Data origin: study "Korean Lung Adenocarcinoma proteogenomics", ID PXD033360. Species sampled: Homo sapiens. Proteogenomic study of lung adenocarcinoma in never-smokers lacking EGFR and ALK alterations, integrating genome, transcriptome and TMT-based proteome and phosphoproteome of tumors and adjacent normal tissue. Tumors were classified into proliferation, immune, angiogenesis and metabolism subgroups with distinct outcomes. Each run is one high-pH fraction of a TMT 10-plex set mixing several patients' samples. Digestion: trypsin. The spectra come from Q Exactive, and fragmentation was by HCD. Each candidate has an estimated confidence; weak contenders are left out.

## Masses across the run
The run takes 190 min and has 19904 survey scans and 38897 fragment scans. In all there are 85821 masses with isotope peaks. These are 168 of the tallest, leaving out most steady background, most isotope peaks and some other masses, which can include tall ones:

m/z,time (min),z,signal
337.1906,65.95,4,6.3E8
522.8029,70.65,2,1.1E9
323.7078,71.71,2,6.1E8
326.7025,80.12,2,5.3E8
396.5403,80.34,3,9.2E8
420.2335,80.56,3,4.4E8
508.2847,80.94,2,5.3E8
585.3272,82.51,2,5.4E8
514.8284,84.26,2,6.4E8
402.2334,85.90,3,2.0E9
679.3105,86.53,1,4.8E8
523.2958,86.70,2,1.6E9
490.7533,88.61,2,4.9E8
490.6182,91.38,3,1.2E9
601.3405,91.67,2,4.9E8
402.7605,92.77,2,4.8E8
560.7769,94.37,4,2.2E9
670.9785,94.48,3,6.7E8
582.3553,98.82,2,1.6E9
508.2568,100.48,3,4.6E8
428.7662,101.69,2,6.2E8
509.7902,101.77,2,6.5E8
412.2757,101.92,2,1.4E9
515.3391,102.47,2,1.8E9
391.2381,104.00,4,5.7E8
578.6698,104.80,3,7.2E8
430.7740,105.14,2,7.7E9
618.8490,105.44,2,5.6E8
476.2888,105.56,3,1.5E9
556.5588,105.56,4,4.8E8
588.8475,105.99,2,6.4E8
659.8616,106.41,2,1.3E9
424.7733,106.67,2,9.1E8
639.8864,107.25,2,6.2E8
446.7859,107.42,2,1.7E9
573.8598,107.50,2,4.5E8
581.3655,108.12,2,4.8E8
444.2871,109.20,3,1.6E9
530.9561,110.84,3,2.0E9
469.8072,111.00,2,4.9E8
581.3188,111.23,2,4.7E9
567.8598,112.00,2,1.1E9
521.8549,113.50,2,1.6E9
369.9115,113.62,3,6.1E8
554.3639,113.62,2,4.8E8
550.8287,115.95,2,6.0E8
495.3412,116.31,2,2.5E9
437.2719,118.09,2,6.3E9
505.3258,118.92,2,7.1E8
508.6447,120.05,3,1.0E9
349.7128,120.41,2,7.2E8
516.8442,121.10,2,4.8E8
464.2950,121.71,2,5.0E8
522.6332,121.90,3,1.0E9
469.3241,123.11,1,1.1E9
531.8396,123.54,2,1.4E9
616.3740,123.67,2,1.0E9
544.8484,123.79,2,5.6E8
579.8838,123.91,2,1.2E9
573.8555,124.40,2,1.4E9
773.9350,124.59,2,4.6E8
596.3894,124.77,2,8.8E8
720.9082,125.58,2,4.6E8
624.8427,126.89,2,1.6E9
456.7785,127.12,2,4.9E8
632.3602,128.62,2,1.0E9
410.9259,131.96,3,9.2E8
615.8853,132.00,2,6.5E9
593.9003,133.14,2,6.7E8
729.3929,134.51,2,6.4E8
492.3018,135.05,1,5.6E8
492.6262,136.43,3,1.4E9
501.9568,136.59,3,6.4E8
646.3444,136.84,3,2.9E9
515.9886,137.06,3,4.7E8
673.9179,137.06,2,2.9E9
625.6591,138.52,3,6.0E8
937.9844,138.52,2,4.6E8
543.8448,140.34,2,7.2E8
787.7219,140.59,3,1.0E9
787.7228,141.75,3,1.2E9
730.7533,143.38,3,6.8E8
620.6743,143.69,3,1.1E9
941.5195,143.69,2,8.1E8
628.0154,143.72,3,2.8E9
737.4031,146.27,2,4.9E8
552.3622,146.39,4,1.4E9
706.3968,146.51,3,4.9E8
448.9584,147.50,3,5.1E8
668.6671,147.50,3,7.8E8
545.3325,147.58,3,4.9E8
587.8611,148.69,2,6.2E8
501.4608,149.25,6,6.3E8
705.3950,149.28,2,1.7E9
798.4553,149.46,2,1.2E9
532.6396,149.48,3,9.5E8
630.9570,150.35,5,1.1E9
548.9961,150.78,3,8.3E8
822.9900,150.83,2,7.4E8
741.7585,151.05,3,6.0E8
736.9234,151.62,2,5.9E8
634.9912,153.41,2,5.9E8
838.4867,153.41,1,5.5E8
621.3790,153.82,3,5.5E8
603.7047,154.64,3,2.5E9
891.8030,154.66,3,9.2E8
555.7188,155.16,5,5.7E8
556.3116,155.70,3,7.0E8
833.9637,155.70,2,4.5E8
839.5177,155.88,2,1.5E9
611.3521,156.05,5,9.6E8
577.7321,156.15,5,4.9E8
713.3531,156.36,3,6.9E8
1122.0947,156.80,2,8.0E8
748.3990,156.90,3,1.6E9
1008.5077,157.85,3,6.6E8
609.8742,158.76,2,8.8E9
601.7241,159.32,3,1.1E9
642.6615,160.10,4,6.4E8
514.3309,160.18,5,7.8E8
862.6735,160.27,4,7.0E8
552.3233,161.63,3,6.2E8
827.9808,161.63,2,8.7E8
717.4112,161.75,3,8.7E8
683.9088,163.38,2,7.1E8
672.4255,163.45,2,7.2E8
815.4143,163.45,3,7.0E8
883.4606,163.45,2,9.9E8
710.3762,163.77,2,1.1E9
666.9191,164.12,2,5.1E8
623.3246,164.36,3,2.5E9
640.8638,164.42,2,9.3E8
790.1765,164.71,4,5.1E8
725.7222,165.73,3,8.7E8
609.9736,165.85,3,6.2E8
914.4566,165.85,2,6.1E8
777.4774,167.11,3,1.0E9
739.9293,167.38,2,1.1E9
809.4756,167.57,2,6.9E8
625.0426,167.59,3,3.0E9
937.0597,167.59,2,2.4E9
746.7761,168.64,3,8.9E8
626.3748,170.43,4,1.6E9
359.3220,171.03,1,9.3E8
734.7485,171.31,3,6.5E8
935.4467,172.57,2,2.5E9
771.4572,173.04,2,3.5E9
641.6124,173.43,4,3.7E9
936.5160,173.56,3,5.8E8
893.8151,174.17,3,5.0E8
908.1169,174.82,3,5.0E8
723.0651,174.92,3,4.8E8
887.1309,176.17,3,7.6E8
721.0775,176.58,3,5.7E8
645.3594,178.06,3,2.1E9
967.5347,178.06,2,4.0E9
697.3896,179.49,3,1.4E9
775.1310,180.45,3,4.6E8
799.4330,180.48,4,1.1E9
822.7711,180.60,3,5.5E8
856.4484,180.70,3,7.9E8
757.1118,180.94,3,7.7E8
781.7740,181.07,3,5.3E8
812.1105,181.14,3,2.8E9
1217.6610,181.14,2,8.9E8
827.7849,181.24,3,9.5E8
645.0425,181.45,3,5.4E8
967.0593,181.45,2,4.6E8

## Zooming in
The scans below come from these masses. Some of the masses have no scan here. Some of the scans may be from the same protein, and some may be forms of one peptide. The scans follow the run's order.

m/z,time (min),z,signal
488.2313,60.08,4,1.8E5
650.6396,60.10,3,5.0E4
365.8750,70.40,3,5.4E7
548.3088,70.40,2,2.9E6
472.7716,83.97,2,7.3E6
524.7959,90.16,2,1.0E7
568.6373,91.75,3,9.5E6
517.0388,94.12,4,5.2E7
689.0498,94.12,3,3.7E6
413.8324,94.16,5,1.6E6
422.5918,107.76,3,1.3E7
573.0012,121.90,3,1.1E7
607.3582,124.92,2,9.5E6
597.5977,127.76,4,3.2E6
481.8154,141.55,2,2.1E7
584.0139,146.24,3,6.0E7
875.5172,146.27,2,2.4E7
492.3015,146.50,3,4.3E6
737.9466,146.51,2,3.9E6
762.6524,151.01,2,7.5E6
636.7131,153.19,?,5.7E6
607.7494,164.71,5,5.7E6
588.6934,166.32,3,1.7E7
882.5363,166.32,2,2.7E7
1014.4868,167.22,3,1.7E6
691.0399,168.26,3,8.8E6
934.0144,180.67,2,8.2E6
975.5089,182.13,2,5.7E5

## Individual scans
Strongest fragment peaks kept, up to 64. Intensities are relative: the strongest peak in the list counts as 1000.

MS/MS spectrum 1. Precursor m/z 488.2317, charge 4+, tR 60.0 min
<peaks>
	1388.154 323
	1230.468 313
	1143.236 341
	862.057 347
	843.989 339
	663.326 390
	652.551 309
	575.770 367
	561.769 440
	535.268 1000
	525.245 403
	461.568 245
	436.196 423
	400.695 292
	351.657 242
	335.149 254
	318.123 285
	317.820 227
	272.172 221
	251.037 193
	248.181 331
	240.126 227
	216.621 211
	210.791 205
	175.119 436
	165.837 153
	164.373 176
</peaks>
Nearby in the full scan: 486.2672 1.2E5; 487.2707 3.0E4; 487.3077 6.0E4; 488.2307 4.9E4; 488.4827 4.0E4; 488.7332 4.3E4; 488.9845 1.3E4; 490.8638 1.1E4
Leading candidate: [TMT6plex]-RC[Carbamidomethyl]TC[Carbamidomethyl]NGATHQVTC[Carbamidomethyl]R [confident, 99%]
Source protein: IgGFc-binding protein (FCGBP, Q9Y6R7)
Interpreted peaks:
* 175.119 = y1 +R
* 335.149 = y2 +C[Carbamidomethyl]
* 436.196 = y3 +T
* 535.268 = y4 +V
* 663.326 = y5 +Q
* 400.695 = y6++ +H
* 525.245 = b7++
* 575.770 = b8++ +T
* 318.123 = y2-NH3

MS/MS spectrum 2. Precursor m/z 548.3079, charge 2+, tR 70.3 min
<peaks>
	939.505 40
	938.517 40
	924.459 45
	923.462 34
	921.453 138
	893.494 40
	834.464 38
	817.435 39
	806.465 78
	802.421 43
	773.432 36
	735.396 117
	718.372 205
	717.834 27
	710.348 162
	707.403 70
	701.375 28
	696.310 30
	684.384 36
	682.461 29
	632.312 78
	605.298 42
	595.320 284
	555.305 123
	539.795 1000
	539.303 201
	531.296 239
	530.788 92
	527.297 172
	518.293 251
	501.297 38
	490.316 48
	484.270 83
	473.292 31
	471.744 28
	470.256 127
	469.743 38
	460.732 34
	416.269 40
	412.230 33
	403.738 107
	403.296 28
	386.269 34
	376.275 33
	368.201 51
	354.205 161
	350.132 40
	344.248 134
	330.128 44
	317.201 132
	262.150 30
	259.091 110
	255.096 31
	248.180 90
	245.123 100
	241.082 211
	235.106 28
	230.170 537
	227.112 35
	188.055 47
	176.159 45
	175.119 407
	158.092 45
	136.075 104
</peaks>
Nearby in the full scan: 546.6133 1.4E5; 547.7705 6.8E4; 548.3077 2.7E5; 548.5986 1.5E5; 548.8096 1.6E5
Leading candidate: [TMT6plex]-RDAYVSR [fairly confident, 90%]
Source protein: Glutathione reductase, mitochondrial (GSR, P00390)
Interpreted peaks:
* 175.119 = y1 +R
* 262.150 = y2 +S
* 595.320 = y5 +AYV
* 710.348 = y6 +D
* 386.269 = b1 +[TMT6plex]-R
* 501.297 = b2 +D
* 735.396 = b4 +AY
* 368.201 = b4++
* 834.464 = b5 +V
* 158.092 = y1-NH3
* 245.123 = y2-NH3
* 484.270 = b2-NH3
* 555.305 = b3-NH3
* 718.372 = b4-NH3
* 817.435 = b5-NH3
* 707.403 = a4
* 806.465 = a5
* 539.303 = p-H2O++
* 539.795 = p-NH3++
* 235.106 = internal-AY
* 350.132 = internal-DAY
* 136.075 = imm. Y
* 230.170 = cleaved tag

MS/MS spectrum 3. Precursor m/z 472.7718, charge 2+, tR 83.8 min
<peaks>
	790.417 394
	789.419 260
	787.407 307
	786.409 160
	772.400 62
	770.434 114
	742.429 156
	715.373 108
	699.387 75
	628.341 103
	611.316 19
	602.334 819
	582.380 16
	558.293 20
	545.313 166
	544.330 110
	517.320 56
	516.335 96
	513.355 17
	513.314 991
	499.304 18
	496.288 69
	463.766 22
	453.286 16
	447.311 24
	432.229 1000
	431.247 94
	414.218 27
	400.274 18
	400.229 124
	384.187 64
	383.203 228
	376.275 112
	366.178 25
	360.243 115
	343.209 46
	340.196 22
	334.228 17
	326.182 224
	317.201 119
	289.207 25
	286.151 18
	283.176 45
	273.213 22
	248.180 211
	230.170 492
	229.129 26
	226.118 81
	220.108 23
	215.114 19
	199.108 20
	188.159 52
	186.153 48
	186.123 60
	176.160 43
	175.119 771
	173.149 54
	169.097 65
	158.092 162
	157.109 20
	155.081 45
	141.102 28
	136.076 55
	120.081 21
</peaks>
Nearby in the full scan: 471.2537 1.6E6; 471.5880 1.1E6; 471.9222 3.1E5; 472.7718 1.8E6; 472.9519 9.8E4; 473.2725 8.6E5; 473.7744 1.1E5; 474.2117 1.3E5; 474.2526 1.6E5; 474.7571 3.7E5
Leading candidate: [TMT6plex]-SDIGPAR [confident, 99%]
Source protein: Pre-mRNA-processing factor 6 (PRPF6, O94906)
Interpreted peaks:
* 175.119 = y1 +R
* 343.209 = y3 +PA
* 400.229 = y4 +G
* 513.314 = y5 +I
* 628.341 = y6 +D
* 317.201 = b1 +[TMT6plex]-S
* 432.229 = b2 +D
* 545.313 = b3 +I
* 602.334 = b4 +G
* 699.387 = b5 +P
* 157.109 = y1-H2O
* 158.092 = y1-NH3
* 229.129 = y2-NH3
* 326.182 = y3-NH3
* 383.203 = y4-NH3
* 496.288 = y5-NH3
* 611.316 = y6-NH3
* 414.218 = b2-H2O
* 289.207 = a1
* 517.320 = a3
* 463.766 = p-H2O++
* 141.102 = internal-PA-CO
* 155.081 = internal-GP
* 169.097 = internal-PA
* 226.118 = internal-GPA
* 230.170 = cleaved tag

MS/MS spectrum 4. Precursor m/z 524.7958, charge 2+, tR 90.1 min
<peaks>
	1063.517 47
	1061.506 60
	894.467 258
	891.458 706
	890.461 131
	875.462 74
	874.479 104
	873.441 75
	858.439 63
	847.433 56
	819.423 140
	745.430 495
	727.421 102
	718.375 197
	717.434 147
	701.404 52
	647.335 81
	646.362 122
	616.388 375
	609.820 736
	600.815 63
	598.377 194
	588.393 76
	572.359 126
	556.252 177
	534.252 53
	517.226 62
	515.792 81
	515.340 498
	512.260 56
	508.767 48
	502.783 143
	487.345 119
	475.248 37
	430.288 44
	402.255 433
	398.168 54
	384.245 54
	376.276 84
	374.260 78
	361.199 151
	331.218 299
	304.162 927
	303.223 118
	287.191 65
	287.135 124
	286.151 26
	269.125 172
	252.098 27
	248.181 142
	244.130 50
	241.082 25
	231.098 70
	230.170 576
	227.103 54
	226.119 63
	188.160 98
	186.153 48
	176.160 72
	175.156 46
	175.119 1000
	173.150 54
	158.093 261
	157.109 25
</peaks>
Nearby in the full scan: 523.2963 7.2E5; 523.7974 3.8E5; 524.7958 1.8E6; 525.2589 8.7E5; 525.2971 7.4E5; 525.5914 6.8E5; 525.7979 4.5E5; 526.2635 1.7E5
Leading candidate: [TMT6plex]-TALTEER [confident, 99%]
Source protein: BAR/IMD domain-containing adapter protein 2 (BAIAP2, Q9UQB8)
Interpreted peaks:
* 175.119 = y1 +R
* 304.162 = y2 +E
* 534.252 = y4 +TE
* 647.335 = y5 +L
* 718.375 = y6 +A
* 331.218 = b1 +[TMT6plex]-T
* 402.255 = b2 +A
* 515.340 = b3 +L
* 616.388 = b4 +T
* 745.430 = b5 +E
* 874.479 = b6 +E
* 157.109 = y1-H2O
* 158.093 = y1-NH3
* 286.151 = y2-H2O
* 287.135 = y2-NH3
* 517.226 = y4-NH3
* 384.245 = b2-H2O
* 598.377 = b4-H2O
* 727.421 = b5-H2O
* 303.223 = a1
* 374.260 = a2
* 487.345 = a3
* 588.393 = a4
* 717.434 = a5
* 515.792 = p-H2O++
* 231.098 = internal-TE
* 230.170 = cleaved tag

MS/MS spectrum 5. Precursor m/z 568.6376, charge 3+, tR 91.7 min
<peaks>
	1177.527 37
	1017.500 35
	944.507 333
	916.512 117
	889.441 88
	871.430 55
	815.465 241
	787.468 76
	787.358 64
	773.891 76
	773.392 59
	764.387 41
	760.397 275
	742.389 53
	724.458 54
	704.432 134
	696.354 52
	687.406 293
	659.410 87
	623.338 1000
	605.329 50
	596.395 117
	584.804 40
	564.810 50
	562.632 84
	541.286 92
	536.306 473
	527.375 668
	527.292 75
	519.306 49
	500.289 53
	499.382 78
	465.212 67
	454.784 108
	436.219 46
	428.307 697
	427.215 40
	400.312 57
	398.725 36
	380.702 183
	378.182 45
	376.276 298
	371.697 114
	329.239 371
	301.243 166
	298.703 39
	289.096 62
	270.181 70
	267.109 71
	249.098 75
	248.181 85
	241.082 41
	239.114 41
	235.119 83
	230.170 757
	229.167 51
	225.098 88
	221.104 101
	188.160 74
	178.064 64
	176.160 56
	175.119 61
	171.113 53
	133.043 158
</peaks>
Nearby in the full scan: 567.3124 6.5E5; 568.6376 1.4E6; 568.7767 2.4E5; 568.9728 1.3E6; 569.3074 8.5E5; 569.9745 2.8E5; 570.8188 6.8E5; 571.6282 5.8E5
Leading candidate: [TMT6plex]-VVVC[Carbamidomethyl]QEHSC[Carbamidomethyl]K[TMT6plex] [confident, 99%]
Source protein: IgGFc-binding protein (FCGBP, Q9Y6R7)
Interpreted peaks:
* 376.276 = y1 +K[TMT6plex]
* 536.306 = y2 +C[Carbamidomethyl]
* 623.338 = y3 +S
* 760.397 = y4 +H
* 380.702 = y4++
* 889.441 = y5 +E
* 1017.500 = y6 +Q
* 1177.527 = y7 +C[Carbamidomethyl]
* 329.239 = b1 +[TMT6plex]-V
* 428.307 = b2 +V
* 527.375 = b3 +V
* 687.406 = b4 +C[Carbamidomethyl]
* 815.465 = b5 +Q
* 944.507 = b6 +E
* 541.286 = b7++ +H
* 584.804 = b8++ +S
* 605.329 = y3-H2O
* 742.389 = y4-H2O
* 371.697 = y4-H2O++
* 871.430 = y5-H2O
* 436.219 = y5-H2O++
* 301.243 = a1
* 400.312 = a2
* 499.382 = a3
* 659.410 = a4
* 787.468 = a5
* 916.512 = a6
* 562.632 = p-H2O+++
* 225.098 = internal-HS
* 239.114 = internal-EH-CO
* 249.098 = internal-EH-H2O
* 267.109 = internal-EH
* 289.096 = internal-C[Carbamidomethyl]Q
* 133.043 = imm. C(cam)
* 230.170 = cleaved tag

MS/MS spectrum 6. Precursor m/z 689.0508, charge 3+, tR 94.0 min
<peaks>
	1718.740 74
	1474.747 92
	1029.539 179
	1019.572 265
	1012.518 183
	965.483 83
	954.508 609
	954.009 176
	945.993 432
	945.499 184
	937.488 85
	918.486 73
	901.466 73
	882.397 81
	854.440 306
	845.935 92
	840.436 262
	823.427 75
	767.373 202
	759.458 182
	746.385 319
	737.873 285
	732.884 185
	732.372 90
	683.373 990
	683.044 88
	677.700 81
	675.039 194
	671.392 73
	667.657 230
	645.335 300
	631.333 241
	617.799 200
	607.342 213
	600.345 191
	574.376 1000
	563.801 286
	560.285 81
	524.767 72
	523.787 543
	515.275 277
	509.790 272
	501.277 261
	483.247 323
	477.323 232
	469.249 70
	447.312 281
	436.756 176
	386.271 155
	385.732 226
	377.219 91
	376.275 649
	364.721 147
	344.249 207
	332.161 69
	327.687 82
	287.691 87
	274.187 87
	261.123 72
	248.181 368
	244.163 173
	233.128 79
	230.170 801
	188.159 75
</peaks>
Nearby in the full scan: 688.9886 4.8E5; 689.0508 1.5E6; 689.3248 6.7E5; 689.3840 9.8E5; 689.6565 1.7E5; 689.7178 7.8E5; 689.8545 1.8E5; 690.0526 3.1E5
Leading candidate: [TMT6plex]-RGGNRFEPYANPTK[TMT6plex] [confident, 99%]
Source protein: Heterogeneous nuclear ribonucleoprotein M (HNRNPM, P52272)
Interpreted peaks:
* 376.275 = y1 +K[TMT6plex]
* 477.323 = y2 +T
* 574.376 = y3 +P
* 287.691 = y3++
* 759.458 = y5 +AN
* 1019.572 = y7 +PY
* 840.436 = y13++
* 386.271 = b1 +[TMT6plex]-R
* 385.732 = b5++
* 523.787 = b7++ +FE
* 746.385 = b11++
* 671.392 = y4-NH3
* 377.219 = b5-NH3++
* 1029.539 = b7-NH3
* 515.275 = b7-NH3++
* 563.801 = b8-NH3++
* 645.335 = b9-NH3++
* 1474.747 = b11-NH3
* 737.873 = b11-NH3++
* 683.044 = p-H2O+++
* 683.373 = p-NH3+++
* 233.128 = internal-PY-CO
* 261.123 = internal-PY
* 332.161 = internal-PYA
* 230.170 = cleaved tag

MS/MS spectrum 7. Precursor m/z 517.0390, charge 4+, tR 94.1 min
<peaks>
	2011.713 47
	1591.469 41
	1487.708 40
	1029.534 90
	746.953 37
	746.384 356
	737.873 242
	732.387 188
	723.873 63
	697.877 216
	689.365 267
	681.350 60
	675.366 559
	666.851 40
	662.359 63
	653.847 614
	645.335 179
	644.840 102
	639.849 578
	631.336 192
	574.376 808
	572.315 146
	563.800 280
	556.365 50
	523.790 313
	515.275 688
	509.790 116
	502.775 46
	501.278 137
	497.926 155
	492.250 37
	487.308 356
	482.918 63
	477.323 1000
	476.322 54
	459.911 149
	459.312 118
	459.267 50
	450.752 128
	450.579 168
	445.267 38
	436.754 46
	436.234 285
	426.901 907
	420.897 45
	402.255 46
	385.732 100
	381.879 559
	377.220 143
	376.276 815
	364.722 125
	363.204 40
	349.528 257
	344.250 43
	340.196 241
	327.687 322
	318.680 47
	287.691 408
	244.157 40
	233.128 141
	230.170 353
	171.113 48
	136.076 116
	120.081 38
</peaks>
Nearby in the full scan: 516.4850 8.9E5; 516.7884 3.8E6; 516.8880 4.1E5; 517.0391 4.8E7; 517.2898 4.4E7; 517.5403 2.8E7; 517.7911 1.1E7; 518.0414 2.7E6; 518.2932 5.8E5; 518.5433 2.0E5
The same neutral mass as scan 6, in a different charge state and at about the same time. The peaks in common include that scan's b5++, b7++, b11++, y1, y2, y3 and y3++.
Leading candidate: [TMT6plex]-RGGNRFEPYANPTK[TMT6plex] [confident, 99%]
Source protein: Heterogeneous nuclear ribonucleoprotein M (HNRNPM, P52272)
Interpreted peaks:
* 376.276 = y1 +K[TMT6plex]
* 477.323 = y2 +T
* 574.376 = y3 +P
* 287.691 = y3++
* 385.732 = b5++
* 459.267 = b6++ +F
* 523.790 = b7++ +E
* 349.528 = b7+++
* 572.315 = b8++ +P
* 381.879 = b8+++
* 653.847 = b9++ +Y
* 436.234 = b9+++
* 689.365 = b10++ +A
* 459.911 = b10+++
* 746.384 = b11++ +N
* 497.926 = b11+++
* 459.312 = y2-H2O
* 556.365 = y3-H2O
* 377.220 = b5-NH3++
* 450.752 = b6-NH3++
* 1029.534 = b7-NH3
* 515.275 = b7-NH3++
* 563.800 = b8-NH3++
* 644.840 = b9-H2O++
* 645.335 = b9-NH3++
* 737.873 = b11-NH3++
* 120.081 = imm. F
* 136.076 = imm. Y
* 230.170 = cleaved tag

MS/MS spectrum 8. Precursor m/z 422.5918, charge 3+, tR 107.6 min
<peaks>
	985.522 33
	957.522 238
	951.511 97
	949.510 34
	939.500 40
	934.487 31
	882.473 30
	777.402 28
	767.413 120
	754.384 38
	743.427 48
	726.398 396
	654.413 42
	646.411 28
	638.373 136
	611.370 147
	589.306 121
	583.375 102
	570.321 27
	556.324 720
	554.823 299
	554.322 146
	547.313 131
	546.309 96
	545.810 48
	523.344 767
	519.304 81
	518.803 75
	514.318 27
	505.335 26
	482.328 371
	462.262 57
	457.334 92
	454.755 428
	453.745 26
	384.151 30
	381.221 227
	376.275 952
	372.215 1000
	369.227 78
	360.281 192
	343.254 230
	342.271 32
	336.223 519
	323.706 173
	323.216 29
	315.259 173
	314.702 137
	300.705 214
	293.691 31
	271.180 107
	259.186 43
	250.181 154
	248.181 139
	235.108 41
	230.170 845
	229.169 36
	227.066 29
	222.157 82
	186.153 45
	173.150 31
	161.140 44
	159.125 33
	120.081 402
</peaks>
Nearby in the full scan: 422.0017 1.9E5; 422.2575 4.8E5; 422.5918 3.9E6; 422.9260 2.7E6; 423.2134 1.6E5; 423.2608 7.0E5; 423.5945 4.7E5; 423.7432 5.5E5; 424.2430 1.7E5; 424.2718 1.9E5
Leading candidate: unassigned

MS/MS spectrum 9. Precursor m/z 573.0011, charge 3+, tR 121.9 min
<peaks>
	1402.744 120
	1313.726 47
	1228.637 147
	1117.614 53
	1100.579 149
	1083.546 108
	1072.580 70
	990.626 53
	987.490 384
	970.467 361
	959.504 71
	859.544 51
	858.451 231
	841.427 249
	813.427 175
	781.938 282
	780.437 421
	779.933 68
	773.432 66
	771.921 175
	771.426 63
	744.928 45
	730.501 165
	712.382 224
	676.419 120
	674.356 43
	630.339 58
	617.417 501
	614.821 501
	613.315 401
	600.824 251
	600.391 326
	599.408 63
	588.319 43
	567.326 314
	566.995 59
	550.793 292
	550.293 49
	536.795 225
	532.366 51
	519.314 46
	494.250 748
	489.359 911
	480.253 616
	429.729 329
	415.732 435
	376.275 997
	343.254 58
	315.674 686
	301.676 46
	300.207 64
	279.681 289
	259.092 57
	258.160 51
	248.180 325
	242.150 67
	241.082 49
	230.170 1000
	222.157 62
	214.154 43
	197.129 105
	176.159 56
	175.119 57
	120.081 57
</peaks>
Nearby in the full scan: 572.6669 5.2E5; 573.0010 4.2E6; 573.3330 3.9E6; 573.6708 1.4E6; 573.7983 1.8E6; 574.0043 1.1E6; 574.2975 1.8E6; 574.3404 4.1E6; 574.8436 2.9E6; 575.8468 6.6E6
Leading candidate: [TMT6plex]-ERDVEELQLK[TMT6plex] [fairly confident, 95%]
Source protein: CAP-Gly domain-containing linker protein 1 (CLIP1, P30622)
Interpreted peaks:
* 376.275 = y1 +K[TMT6plex]
* 489.359 = y2 +L
* 617.417 = y3 +Q
* 730.501 = y4 +L
* 859.544 = y5 +E
* 258.160 = b2++ +[TMT6plex]-ER
* 630.339 = b3 +D
* 315.674 = b3++
* 858.451 = b5 +VE
* 429.729 = b5++
* 987.490 = b6 +E
* 494.250 = b6++
* 1100.579 = b7 +L
* 550.793 = b7++
* 1228.637 = b8 +Q
* 614.821 = b8++
* 599.408 = y3-H2O
* 600.391 = y3-NH3
* 613.315 = b3-NH3
* 712.382 = b4-NH3
* 841.427 = b5-NH3
* 970.467 = b6-NH3
* 1083.546 = b7-NH3
* 959.504 = a6
* 1072.580 = a7
* 566.995 = p-H2O+++
* 567.326 = p-NH3+++
* 214.154 = internal-LQ-CO
* 241.082 = internal-EE-H2O
* 242.150 = internal-LQ
* 259.092 = internal-EE
* 230.170 = cleaved tag

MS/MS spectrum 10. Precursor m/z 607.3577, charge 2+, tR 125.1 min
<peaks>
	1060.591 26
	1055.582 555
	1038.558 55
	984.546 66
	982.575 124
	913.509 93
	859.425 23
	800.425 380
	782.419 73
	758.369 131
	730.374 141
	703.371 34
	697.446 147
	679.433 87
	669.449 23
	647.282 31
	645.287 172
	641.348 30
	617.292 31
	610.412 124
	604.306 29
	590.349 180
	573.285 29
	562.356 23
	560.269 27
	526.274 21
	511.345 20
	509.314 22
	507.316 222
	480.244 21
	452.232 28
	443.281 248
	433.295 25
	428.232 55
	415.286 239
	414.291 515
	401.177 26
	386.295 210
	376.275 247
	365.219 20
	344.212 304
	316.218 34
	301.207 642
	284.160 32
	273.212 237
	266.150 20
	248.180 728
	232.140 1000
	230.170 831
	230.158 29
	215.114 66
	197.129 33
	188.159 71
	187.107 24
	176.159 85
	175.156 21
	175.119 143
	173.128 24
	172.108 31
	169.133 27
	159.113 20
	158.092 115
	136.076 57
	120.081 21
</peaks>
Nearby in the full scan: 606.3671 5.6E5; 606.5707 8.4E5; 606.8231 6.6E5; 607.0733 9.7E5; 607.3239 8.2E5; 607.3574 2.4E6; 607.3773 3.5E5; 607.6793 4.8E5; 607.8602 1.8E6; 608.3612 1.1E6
Leading candidate: [TMT6plex]-ALPVSVADGR [confident, 99%]
Source protein: IgGFc-binding protein (FCGBP, Q9Y6R7)
Interpreted peaks:
* 175.119 = y1 +R
* 232.140 = y2 +G
* 604.306 = y6
* 703.371 = y7 +V
* 800.425 = y8 +P
* 913.509 = y9 +L
* 301.207 = b1 +[TMT6plex]-A
* 414.291 = b2 +L
* 511.345 = b3 +P
* 610.412 = b4 +V
* 697.446 = b5 +S
* 982.575 = b8 +VAD
* 158.092 = y1-NH3
* 215.114 = y2-NH3
* 401.177 = y4-NH3
* 782.419 = y8-H2O
* 679.433 = b5-H2O
* 273.212 = a1
* 386.295 = a2
* 669.449 = a5
* 159.113 = internal-VS-CO
* 169.133 = internal-PV-CO
* 187.107 = internal-VS
* 197.129 = internal-PV
* 266.150 = internal-PVS-H2O
* 284.160 = internal-PVS
* 230.170 = cleaved tag

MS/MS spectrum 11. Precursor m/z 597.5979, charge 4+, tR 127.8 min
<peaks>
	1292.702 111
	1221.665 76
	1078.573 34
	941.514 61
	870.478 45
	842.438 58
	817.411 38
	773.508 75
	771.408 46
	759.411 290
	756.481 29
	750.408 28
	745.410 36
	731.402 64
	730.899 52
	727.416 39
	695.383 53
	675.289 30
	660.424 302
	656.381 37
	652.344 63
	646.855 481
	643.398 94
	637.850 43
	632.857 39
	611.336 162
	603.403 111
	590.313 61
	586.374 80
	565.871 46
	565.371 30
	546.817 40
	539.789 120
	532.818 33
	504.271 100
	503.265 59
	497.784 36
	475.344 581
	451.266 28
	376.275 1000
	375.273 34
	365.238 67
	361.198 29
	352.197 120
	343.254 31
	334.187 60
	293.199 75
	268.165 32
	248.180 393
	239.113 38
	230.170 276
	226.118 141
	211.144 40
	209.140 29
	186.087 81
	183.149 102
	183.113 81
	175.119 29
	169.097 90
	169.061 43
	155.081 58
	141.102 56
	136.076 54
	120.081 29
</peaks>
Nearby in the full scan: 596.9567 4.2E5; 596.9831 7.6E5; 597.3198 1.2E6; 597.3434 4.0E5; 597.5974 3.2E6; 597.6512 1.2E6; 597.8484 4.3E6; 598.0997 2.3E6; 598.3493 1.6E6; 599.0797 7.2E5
Leading candidate: [TMT6plex]-LTHVDSPLEAPAGPLGQVK[TMT6plex] [confident, 99%]
Source protein: Extended synaptotagmin-1 (ESYT1, Q9BSJ8)
Interpreted peaks:
* 376.275 = y1 +K[TMT6plex]
* 475.344 = y2 +V
* 603.403 = y3 +Q
* 660.424 = y4 +G
* 773.508 = y5 +L
* 343.254 = b1 +[TMT6plex]-L
* 546.817 = b8++
* 1221.665 = b9 +E
* 611.336 = b9++
* 1292.702 = b10 +A
* 646.855 = b10++
* 695.383 = b11++ +P
* 730.899 = b12++ +A
* 759.411 = b13++ +G
* 586.374 = y3-NH3
* 643.398 = y4-NH3
* 756.481 = y5-NH3
* 637.850 = b10-H2O++
* 750.408 = b13-H2O++
* 141.102 = internal-AP-CO
* 155.081 = internal-GP
* 169.097 = internal-AP
* 183.149 = internal-PL-CO
* 186.087 = internal-GQ
* 211.144 = internal-PL
* 226.118 = internal-PAG
* 239.113 = internal-TH
* 268.165 = internal-GPL
* 230.170 = cleaved tag
* 731.402 = b12++ isotope

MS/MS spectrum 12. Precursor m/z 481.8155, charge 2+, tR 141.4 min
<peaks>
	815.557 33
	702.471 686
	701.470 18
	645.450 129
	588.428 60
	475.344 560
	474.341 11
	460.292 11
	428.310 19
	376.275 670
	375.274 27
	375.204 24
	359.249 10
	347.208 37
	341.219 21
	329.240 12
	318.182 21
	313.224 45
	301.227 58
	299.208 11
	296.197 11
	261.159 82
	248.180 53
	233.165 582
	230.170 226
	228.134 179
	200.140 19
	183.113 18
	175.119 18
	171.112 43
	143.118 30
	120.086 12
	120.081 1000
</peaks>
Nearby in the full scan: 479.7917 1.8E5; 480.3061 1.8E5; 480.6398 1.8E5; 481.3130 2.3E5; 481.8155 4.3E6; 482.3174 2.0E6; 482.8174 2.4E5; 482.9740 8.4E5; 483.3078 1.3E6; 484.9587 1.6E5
Leading candidate: FLGGLVK[TMT6plex] [confident, 99%]
Source protein: Extended synaptotagmin-1 (ESYT1, Q9BSJ8)
Interpreted peaks:
* 376.275 = y1 +K[TMT6plex]
* 475.344 = y2 +V
* 588.428 = y3 +L
* 645.450 = y4 +G
* 702.471 = y5 +G
* 815.557 = y6 +L
* 261.159 = b2 +FL
* 318.182 = b3 +G
* 375.204 = b4 +G
* 359.249 = y1-NH3
* 233.165 = a2
* 347.208 = a4
* 143.118 = internal-LG-CO
* 171.112 = internal-LG
* 228.134 = internal-LGG
* 341.219 = internal-LGGL
* 120.081 = imm. F
* 230.170 = cleaved tag

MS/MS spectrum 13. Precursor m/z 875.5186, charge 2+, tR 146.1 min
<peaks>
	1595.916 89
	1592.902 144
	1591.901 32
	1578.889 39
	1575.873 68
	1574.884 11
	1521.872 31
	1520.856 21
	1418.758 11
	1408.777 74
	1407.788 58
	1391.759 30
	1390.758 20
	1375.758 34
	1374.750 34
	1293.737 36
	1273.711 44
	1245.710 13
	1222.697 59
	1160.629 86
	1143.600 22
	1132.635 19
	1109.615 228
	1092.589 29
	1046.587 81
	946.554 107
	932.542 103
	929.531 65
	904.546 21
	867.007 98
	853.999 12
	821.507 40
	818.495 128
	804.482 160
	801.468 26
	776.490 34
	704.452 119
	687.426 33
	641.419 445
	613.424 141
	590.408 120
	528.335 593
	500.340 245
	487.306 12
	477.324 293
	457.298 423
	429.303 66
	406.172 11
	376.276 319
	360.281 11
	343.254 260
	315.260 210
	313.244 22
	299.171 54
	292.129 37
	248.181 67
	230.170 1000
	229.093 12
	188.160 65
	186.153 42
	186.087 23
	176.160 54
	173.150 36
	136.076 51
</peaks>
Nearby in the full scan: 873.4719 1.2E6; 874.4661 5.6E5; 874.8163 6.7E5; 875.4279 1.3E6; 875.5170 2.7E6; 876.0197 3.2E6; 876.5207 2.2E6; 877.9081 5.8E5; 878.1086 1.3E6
Leading candidate: [TMT6plex]-LNAIYQNNLTK[TMT6plex] [confident, 99%]
Source protein: Glutathione reductase, mitochondrial (GSR, P00390)
Interpreted peaks:
* 376.276 = y1 +K[TMT6plex]
* 477.324 = y2 +T
* 590.408 = y3 +L
* 704.452 = y4 +N
* 818.495 = y5 +N
* 946.554 = y6 +Q
* 1109.615 = y7 +Y
* 1222.697 = y8 +I
* 1293.737 = y9 +A
* 1407.788 = y10 +N
* 343.254 = b1 +[TMT6plex]-L
* 457.298 = b2 +N
* 528.335 = b3 +A
* 641.419 = b4 +I
* 804.482 = b5 +Y
* 932.542 = b6 +Q
* 1046.587 = b7 +N
* 1160.629 = b8 +N
* 1273.711 = b9 +L
* 1374.750 = b10 +T
* 687.426 = y4-NH3
* 801.468 = y5-NH3
* 929.531 = y6-NH3
* 1092.589 = y7-NH3
* 1390.758 = y10-NH3
* 1143.600 = b8-NH3
* 315.260 = a1
* 429.303 = a2
* 500.340 = a3
* 613.424 = a4
* 776.490 = a5
* 904.546 = a6
* 1132.635 = a8
* 1245.710 = a9
* 867.007 = p-NH3++
* 186.087 = internal-NA
* 229.093 = internal-NN
* 292.129 = internal-YQ
* 299.171 = internal-NAI
* 406.172 = internal-YQN
* 136.076 = imm. Y
* 230.170 = cleaved tag
* 1375.758 = b10 isotope
* 1391.759 = y10-NH3 isotope

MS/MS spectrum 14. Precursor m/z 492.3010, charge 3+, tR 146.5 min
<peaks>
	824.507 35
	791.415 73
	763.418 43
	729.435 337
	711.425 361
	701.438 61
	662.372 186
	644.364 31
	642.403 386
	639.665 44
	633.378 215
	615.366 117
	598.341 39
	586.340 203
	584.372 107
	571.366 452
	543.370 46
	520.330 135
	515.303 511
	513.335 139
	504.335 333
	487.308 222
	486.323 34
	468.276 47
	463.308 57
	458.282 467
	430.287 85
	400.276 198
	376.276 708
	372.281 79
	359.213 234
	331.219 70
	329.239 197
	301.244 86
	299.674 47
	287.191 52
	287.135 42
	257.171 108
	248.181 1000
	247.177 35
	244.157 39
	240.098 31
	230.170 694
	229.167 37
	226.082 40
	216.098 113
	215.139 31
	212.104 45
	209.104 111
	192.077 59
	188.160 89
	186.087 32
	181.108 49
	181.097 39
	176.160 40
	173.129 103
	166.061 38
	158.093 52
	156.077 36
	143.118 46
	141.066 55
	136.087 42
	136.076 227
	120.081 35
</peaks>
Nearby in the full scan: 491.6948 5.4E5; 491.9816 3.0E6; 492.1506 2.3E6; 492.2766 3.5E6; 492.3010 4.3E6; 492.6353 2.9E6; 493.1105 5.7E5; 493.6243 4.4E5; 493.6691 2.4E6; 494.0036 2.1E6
Leading candidate: [TMT6plex]-EVLASLEQK[TMT6plex] [confident, 99%]
Source protein: Actin filament-associated protein 1-like 2 (AFAP1L2, Q8N4X5)
Interpreted peaks:
* 376.276 = y1 +K[TMT6plex]
* 504.335 = y2 +Q
* 633.378 = y3 +E
* 359.213 = b1 +[TMT6plex]-E
* 458.282 = b2 +V
* 571.366 = b3 +L
* 642.403 = b4 +A
* 729.435 = b5 +S
* 486.323 = y2-H2O
* 487.308 = y2-NH3
* 244.157 = y2-NH3++
* 615.366 = y3-H2O
* 711.425 = b5-H2O
* 824.507 = b6-H2O
* 331.219 = a1
* 430.287 = a2
* 543.370 = a3
* 701.438 = a5
* 230.170 = cleaved tag

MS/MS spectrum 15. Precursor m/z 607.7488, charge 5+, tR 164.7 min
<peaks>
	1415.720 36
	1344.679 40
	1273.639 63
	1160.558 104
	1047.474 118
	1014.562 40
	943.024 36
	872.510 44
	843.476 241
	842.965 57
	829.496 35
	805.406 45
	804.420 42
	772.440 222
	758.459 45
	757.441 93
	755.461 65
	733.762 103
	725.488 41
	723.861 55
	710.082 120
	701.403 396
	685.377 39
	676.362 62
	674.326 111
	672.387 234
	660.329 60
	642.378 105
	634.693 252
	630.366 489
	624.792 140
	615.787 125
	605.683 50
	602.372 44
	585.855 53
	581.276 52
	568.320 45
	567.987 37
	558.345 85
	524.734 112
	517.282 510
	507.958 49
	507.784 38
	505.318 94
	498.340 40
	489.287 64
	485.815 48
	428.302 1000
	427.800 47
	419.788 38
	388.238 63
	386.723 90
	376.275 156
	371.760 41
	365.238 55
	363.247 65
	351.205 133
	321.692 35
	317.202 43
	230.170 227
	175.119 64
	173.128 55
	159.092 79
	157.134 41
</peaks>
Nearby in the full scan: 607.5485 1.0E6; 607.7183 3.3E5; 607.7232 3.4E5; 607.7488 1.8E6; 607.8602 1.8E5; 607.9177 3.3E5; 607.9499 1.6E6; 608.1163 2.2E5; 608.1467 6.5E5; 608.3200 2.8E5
Leading candidate: [TMT6plex]-SAELAAALLSIYM[Oxidation]ERAEDLPLRK[TMT6plex] [confident, 99%]
Source protein: Extended synaptotagmin-1 (ESYT1, Q9BSJ8)
Interpreted peaks:
* 376.275 = y1 +K[TMT6plex]
* 371.760 = y4++ +PLR
* 428.302 = y5++ +L
* 485.815 = y6++ +D
* 585.855 = y8++ +AE
* 317.202 = b1 +[TMT6plex]-S
* 388.238 = b2 +A
* 517.282 = b3 +E
* 630.366 = b4 +L
* 701.403 = b5 +A
* 772.440 = b6 +A
* 843.476 = b7 +A
* 725.488 = y4-NH3
* 363.247 = y4-NH3++
* 419.788 = y5-NH3++
* 489.287 = a3
* 602.372 = a4
* 230.170 = cleaved tag

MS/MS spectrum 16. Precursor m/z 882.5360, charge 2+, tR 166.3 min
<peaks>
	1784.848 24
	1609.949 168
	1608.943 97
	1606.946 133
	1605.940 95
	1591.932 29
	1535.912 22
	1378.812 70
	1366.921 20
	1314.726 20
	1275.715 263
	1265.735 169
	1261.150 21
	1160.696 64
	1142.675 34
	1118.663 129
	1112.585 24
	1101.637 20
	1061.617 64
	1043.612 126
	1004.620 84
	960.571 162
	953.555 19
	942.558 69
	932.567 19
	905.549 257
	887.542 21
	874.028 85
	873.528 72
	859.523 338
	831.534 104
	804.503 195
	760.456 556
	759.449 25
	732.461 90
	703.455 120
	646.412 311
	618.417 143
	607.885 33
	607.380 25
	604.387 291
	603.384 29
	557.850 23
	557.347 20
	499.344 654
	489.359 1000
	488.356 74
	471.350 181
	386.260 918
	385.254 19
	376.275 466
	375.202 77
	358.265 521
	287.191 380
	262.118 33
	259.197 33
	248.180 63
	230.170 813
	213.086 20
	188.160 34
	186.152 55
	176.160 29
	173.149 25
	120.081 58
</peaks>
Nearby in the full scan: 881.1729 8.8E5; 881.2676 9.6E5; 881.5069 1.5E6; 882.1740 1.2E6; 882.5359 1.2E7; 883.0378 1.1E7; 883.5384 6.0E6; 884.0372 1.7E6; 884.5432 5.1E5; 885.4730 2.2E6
Leading candidate: [TMT6plex]-GVIFNVTTVDLK[TMT6plex] [confident, 99%]
Source protein: Chloride intracellular channel protein 6 (CLIC6, Q96NY7)
Interpreted peaks:
* 376.275 = y1 +K[TMT6plex]
* 489.359 = y2 +L
* 604.387 = y3 +D
* 703.455 = y4 +V
* 804.503 = y5 +T
* 905.549 = y6 +T
* 1004.620 = y7 +V
* 1118.663 = y8 +N
* 1265.735 = y9 +F
* 1378.812 = y10 +I
* 287.191 = b1 +[TMT6plex]-G
* 386.260 = b2 +V
* 499.344 = b3 +I
* 646.412 = b4 +F
* 760.456 = b5 +N
* 859.523 = b6 +V
* 960.571 = b7 +T
* 1061.617 = b8 +T
* 1160.696 = b9 +V
* 1275.715 = b10 +D
* 887.542 = y6-H2O
* 1101.637 = y8-NH3
* 942.558 = b7-H2O
* 1043.612 = b8-H2O
* 1142.675 = b9-H2O
* 259.197 = a1
* 358.265 = a2
* 471.350 = a3
* 618.417 = a4
* 732.461 = a5
* 831.534 = a6
* 873.528 = p-H2O++
* 874.028 = p-NH3++
* 262.118 = internal-FN
* 375.202 = internal-IFN
* 120.081 = imm. F
* 230.170 = cleaved tag

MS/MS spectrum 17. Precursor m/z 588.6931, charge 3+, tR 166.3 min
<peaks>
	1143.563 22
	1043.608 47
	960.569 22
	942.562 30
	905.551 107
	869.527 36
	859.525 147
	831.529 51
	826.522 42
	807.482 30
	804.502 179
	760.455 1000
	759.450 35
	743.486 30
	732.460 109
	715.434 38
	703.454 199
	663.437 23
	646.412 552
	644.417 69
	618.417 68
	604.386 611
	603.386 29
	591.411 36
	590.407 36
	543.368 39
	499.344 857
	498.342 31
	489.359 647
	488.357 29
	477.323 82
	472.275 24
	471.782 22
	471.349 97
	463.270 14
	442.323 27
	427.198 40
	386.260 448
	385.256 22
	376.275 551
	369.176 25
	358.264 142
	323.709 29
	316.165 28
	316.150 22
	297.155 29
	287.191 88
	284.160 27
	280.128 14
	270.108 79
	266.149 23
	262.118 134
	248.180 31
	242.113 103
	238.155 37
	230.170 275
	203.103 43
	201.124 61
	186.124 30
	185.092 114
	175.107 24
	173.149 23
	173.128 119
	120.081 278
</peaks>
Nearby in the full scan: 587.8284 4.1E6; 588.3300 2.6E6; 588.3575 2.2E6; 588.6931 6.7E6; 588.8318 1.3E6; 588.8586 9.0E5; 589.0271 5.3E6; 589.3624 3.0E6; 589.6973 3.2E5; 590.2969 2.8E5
The same neutral mass as scan 16, at another charge and at about the same time. Shared peaks include scan 16's b6, b7, y1, y2, y3, y4, y5 and y6.
Leading candidate: [TMT6plex]-GVIFNVTTVDLK[TMT6plex] [confident, 99%]
Source protein: Chloride intracellular channel protein 6 (CLIC6, Q96NY7)
Interpreted peaks:
* 376.275 = y1 +K[TMT6plex]
* 489.359 = y2 +L
* 604.386 = y3 +D
* 703.454 = y4 +V
* 804.502 = y5 +T
* 905.551 = y6 +T
* 287.191 = b1 +[TMT6plex]-G
* 386.260 = b2 +V
* 499.344 = b3 +I
* 646.412 = b4 +F
* 760.455 = b5 +N
* 859.525 = b6 +V
* 960.569 = b7 +T
* 942.562 = b7-H2O
* 1043.608 = b8-H2O
* 358.264 = a2
* 471.349 = a3
* 618.417 = a4
* 732.460 = a5
* 831.529 = a6
* 173.128 = internal-VT-CO
* 175.107 = internal-TT-CO
* 185.092 = internal-TT-H2O
* 201.124 = internal-VT
* 203.103 = internal-TT
* 262.118 = internal-FN
* 316.150 = internal-TVD
* 120.081 = imm. F
* 230.170 = cleaved tag

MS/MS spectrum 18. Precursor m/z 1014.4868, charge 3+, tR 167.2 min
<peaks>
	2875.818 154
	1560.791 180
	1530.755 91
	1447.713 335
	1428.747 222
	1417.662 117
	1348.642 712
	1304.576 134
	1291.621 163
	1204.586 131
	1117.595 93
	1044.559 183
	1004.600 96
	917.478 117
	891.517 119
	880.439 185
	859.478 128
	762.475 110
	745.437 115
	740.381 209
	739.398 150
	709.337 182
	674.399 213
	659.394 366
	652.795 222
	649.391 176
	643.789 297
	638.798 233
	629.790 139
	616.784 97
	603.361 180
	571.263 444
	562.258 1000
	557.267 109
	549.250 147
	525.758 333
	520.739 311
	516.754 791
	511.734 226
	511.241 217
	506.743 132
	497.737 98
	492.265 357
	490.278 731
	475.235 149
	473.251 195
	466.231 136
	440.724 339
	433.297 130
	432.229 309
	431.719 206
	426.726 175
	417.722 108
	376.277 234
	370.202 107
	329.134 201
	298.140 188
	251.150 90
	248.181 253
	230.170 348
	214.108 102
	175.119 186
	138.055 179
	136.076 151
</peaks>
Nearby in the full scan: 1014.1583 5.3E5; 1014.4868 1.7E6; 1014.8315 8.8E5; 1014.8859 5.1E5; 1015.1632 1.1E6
Leading candidate: [TMT6plex]-FDFM[Oxidation]GTC[Carbamidomethyl]TYLLVGSC[Carbamidomethyl]GQNAALPAFR [confident, 99%]
Source protein: IgGFc-binding protein (FCGBP, Q9Y6R7)
Interpreted peaks:
* 175.119 = y1 +R
* 490.278 = y4 +PAF
* 603.361 = y5 +L
* 674.399 = y6 +A
* 745.437 = y7 +A
* 859.478 = y8 +N
* 1044.559 = y10 +GQ
* 1204.586 = y11 +C[Carbamidomethyl]
* 1291.621 = y12 +S
* 1348.642 = y13 +G
* 1447.713 = y14 +V
* 1560.791 = y15 +L
* 492.265 = b2 +[TMT6plex]-FD
* 473.251 = y4-NH3
* 880.439 = b6-CH4SO
* 1304.576 = b9-CH4SO
* 1417.662 = b10-CH4SO
* 1530.755 = b11-CH4SO
* 136.076 = imm. Y
* 230.170 = cleaved tag

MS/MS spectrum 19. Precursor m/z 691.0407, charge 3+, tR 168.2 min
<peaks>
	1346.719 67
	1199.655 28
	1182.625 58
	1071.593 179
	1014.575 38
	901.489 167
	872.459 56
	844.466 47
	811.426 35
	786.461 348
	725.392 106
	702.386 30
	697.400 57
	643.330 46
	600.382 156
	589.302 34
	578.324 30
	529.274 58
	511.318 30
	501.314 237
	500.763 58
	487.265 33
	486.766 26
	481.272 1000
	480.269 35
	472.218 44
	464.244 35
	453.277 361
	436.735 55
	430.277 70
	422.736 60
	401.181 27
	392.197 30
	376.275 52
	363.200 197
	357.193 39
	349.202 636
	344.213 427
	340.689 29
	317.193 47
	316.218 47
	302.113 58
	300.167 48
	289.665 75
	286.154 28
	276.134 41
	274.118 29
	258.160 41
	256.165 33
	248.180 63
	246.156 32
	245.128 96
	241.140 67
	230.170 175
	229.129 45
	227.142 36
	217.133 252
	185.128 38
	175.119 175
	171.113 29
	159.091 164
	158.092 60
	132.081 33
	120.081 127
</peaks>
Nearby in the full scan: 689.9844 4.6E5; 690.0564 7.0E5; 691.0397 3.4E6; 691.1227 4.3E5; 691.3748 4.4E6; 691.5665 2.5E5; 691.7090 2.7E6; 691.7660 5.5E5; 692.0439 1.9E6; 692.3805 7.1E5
Leading candidate: [TMT6plex]-NHPFFQGLDWVALAAR [confident, 99%]
Source protein: Ribosomal protein S6 kinase alpha-4 (RPS6KA4, O75676)
Interpreted peaks:
* 175.119 = y1 +R
* 246.156 = y2 +A
* 317.193 = y3 +A
* 430.277 = y4 +L
* 501.314 = y5 +A
* 600.382 = y6 +V
* 786.461 = y7 +W
* 901.489 = y8 +D
* 1014.575 = y9 +L
* 1071.593 = y10 +G
* 1199.655 = y11 +Q
* 1346.719 = y12 +F
* 344.213 = b1 +[TMT6plex]-N
* 481.272 = b2 +H
* 241.140 = b2++
* 578.324 = b3 +P
* 289.665 = b3++
* 725.392 = b4 +F
* 363.200 = b4++
* 872.459 = b5 +F
* 436.735 = b5++
* 500.763 = b6++ +Q
* 529.274 = b7++ +G
* 643.330 = b9++ +LD
* 158.092 = y1-NH3
* 229.129 = y2-NH3
* 300.167 = y3-NH3
* 1182.625 = y11-NH3
* 464.244 = b2-NH3
* 316.218 = a1
* 453.277 = a2
* 697.400 = a4
* 844.466 = a5
* 171.113 = internal-GL
* 185.128 = internal-AL
* 217.133 = internal-PF-CO
* 245.128 = internal-PF
* 256.165 = internal-ALA
* 258.160 = internal-WV-CO
* 274.118 = internal-DW-CO
* 276.134 = internal-FQ
* 286.154 = internal-WV
* 302.113 = internal-DW
* 357.193 = internal-WVA
* 392.197 = internal-PFF
* 401.181 = internal-DWV
* 472.218 = internal-GLDW
* 120.081 = imm. F
* 159.091 = imm. W
* 230.170 = cleaved tag

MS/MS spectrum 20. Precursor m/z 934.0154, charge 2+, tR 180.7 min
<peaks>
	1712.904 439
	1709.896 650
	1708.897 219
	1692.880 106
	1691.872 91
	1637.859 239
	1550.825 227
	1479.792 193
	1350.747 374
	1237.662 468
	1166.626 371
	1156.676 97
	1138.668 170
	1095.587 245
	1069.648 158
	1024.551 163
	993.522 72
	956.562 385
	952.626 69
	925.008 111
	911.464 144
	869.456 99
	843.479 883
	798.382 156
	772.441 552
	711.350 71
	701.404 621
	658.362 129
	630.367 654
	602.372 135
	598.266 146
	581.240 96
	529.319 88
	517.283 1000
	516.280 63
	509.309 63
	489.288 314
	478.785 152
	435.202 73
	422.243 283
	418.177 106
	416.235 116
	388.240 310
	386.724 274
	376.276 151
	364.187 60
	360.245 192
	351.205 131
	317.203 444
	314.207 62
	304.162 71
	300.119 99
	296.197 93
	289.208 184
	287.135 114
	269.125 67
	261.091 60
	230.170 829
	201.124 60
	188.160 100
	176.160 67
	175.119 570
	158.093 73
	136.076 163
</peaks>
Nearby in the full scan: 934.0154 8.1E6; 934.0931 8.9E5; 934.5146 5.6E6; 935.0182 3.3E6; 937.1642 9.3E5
Compared with scan 15, this peptide measures about 1167.69 Da lighter. Recurring here: that scan's b1, b2, b3, b4, b5, b6 and b7.
Leading candidate: [TMT6plex]-SAELAAALLSIYMER [confident, 99%]
Source protein: Extended synaptotagmin-1 (ESYT1, Q9BSJ8)
Interpreted peaks:
* 175.119 = y1 +R
* 304.162 = y2 +E
* 435.202 = y3 +M
* 598.266 = y4 +Y
* 711.350 = y5 +I
* 798.382 = y6 +S
* 911.464 = y7 +L
* 1024.551 = y8 +L
* 1095.587 = y9 +A
* 1166.626 = y10 +A
* 1237.662 = y11 +A
* 1350.747 = y12 +L
* 1479.792 = y13 +E
* 1550.825 = y14 +A
* 317.203 = b1 +[TMT6plex]-S
* 388.240 = b2 +A
* 517.283 = b3 +E
* 630.367 = b4 +L
* 701.404 = b5 +A
* 772.441 = b6 +A
* 843.479 = b7 +A
* 956.562 = b8 +L
* 1069.648 = b9 +L
* 1156.676 = b10 +S
* 158.093 = y1-NH3
* 287.135 = y2-NH3
* 418.177 = y3-NH3
* 581.240 = y4-NH3
* 1138.668 = b10-H2O
* 289.208 = a1
* 360.245 = a2
* 489.288 = a3
* 602.372 = a4
* 925.008 = p-H2O++
* 201.124 = internal-LS
* 261.091 = internal-ME
* 296.197 = internal-LLS-H2O
* 314.207 = internal-LLS
* 364.187 = internal-SIY
* 136.076 = imm. Y
* 230.170 = cleaved tag

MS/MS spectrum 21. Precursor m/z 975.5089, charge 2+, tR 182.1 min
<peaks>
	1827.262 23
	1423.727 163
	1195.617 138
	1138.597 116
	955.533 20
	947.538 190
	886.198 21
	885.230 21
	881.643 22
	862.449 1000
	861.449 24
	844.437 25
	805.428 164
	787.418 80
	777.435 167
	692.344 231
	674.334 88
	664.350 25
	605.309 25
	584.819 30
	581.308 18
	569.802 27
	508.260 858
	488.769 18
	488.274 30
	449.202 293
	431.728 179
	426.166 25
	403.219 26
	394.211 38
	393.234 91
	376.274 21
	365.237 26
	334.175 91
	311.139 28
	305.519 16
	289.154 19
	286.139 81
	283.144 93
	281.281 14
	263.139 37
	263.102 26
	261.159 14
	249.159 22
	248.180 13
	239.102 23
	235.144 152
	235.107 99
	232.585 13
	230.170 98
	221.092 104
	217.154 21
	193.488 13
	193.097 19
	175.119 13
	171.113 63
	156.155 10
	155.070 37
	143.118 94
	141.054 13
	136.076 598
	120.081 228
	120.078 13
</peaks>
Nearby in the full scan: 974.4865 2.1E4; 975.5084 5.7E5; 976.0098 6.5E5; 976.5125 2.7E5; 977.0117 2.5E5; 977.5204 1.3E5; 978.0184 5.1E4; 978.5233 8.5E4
Leading candidate: [TMT6plex]-YDPSIGIYGLDFYVV [confident, 99%]
Source protein: Large ribosomal subunit protein uL5 (RPL11, P62913)
Interpreted peaks:
* 217.154 = y2 +VV
* 393.234 = b1 +[TMT6plex]-Y
* 508.260 = b2 +D
* 605.309 = b3 +P
* 692.344 = b4 +S
* 805.428 = b5 +I
* 862.449 = b6 +G
* 1138.597 = b8 +IY
* 1195.617 = b9 +G
* 1423.727 = b11 +LD
* 674.334 = b4-H2O
* 787.418 = b5-H2O
* 844.437 = b6-H2O
* 365.237 = a1
* 664.350 = a4
* 777.435 = a5
* 143.118 = internal-IG-CO
* 171.113 = internal-IG
* 193.097 = internal-YG-CO
* 221.092 = internal-YG
* 235.107 = internal-DF-CO
* 235.144 = internal-YV-CO
* 263.102 = internal-DF
* 263.139 = internal-YV
* 283.144 = internal-FY-CO
* 286.139 = internal-GLD
* 311.139 = internal-FY
* 334.175 = internal-GIY
* 426.166 = internal-DFY
* 449.202 = internal-YGLD
* 120.081 = imm. F
* 136.076 = imm. Y
* 230.170 = cleaved tag

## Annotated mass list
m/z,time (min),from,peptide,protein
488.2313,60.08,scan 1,[TMT6plex]-RC[Carbamidomethyl]TC[Carbamidomethyl]NGATHQVTC[Carbamidomethyl]R,FCGBP
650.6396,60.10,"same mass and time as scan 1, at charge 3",[TMT6plex]-RC[Carbamidomethyl]TC[Carbamidomethyl]NGATHQVTC[Carbamidomethyl]R,FCGBP
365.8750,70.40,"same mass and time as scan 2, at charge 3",[TMT6plex]-RDAYVSR,GSR
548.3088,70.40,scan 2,[TMT6plex]-RDAYVSR,GSR
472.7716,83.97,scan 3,[TMT6plex]-SDIGPAR,PRPF6
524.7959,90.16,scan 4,[TMT6plex]-TALTEER,BAIAP2
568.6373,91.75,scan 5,[TMT6plex]-VVVC[Carbamidomethyl]QEHSC[Carbamidomethyl]K[TMT6plex],FCGBP
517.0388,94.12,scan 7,[TMT6plex]-RGGNRFEPYANPTK[TMT6plex],HNRNPM
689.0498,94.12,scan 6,[TMT6plex]-RGGNRFEPYANPTK[TMT6plex],HNRNPM
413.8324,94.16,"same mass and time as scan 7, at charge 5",[TMT6plex]-RGGNRFEPYANPTK[TMT6plex],HNRNPM
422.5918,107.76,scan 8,unlabelled,-
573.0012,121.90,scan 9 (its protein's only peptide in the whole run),[TMT6plex]-ERDVEELQLK[TMT6plex],CLIP1 (rests on one peptide)
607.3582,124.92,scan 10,[TMT6plex]-ALPVSVADGR,FCGBP
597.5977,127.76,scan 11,[TMT6plex]-LTHVDSPLEAPAGPLGQVK[TMT6plex],ESYT1
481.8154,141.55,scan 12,FLGGLVK[TMT6plex],ESYT1
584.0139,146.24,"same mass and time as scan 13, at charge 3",[TMT6plex]-LNAIYQNNLTK[TMT6plex],GSR
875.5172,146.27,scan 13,[TMT6plex]-LNAIYQNNLTK[TMT6plex],GSR
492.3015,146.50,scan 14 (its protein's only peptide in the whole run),[TMT6plex]-EVLASLEQK[TMT6plex],AFAP1L2 (rests on one peptide)
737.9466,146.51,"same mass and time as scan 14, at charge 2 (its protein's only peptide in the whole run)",[TMT6plex]-EVLASLEQK[TMT6plex],AFAP1L2 (rests on one peptide)
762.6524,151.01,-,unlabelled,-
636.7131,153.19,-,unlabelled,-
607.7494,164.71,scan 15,[TMT6plex]-SAELAAALLSIYM[Oxidation]ERAEDLPLRK[TMT6plex],ESYT1
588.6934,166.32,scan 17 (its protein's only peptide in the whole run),[TMT6plex]-GVIFNVTTVDLK[TMT6plex],CLIC6 (rests on one peptide)
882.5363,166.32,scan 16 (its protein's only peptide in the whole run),[TMT6plex]-GVIFNVTTVDLK[TMT6plex],CLIC6 (rests on one peptide)
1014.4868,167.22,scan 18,[TMT6plex]-FDFM[Oxidation]GTC[Carbamidomethyl]TYLLVGSC[Carbamidomethyl]GQNAALPAFR,FCGBP
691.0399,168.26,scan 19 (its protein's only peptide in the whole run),[TMT6plex]-NHPFFQGLDWVALAAR,RPS6KA4 (rests on one peptide)
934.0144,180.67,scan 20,[TMT6plex]-SAELAAALLSIYMER,ESYT1
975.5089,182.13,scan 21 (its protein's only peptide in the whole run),[TMT6plex]-YDPSIGIYGLDFYVV,RPL11 (rests on one peptide)

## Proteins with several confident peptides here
- Scans 1, 5, 10 and 18: 4 peptides of IgGFc-binding protein (FCGBP, Q9Y6R7). These scans cover residues 823-836, 880-904, 1762-1771 and 2817-2826 of its 5405 residues.
- Scans 2 and 13: 2 peptides of Glutathione reductase, mitochondrial (GSR, P00390). These scans cover residues 147-164 of its 522 residues.
- Scans 11, 12, 15 and 20: 4 peptides of Extended synaptotagmin-1 (ESYT1, Q9BSJ8). These scans cover residues 665-671, 792-814 and 958-976 of its 1104 residues.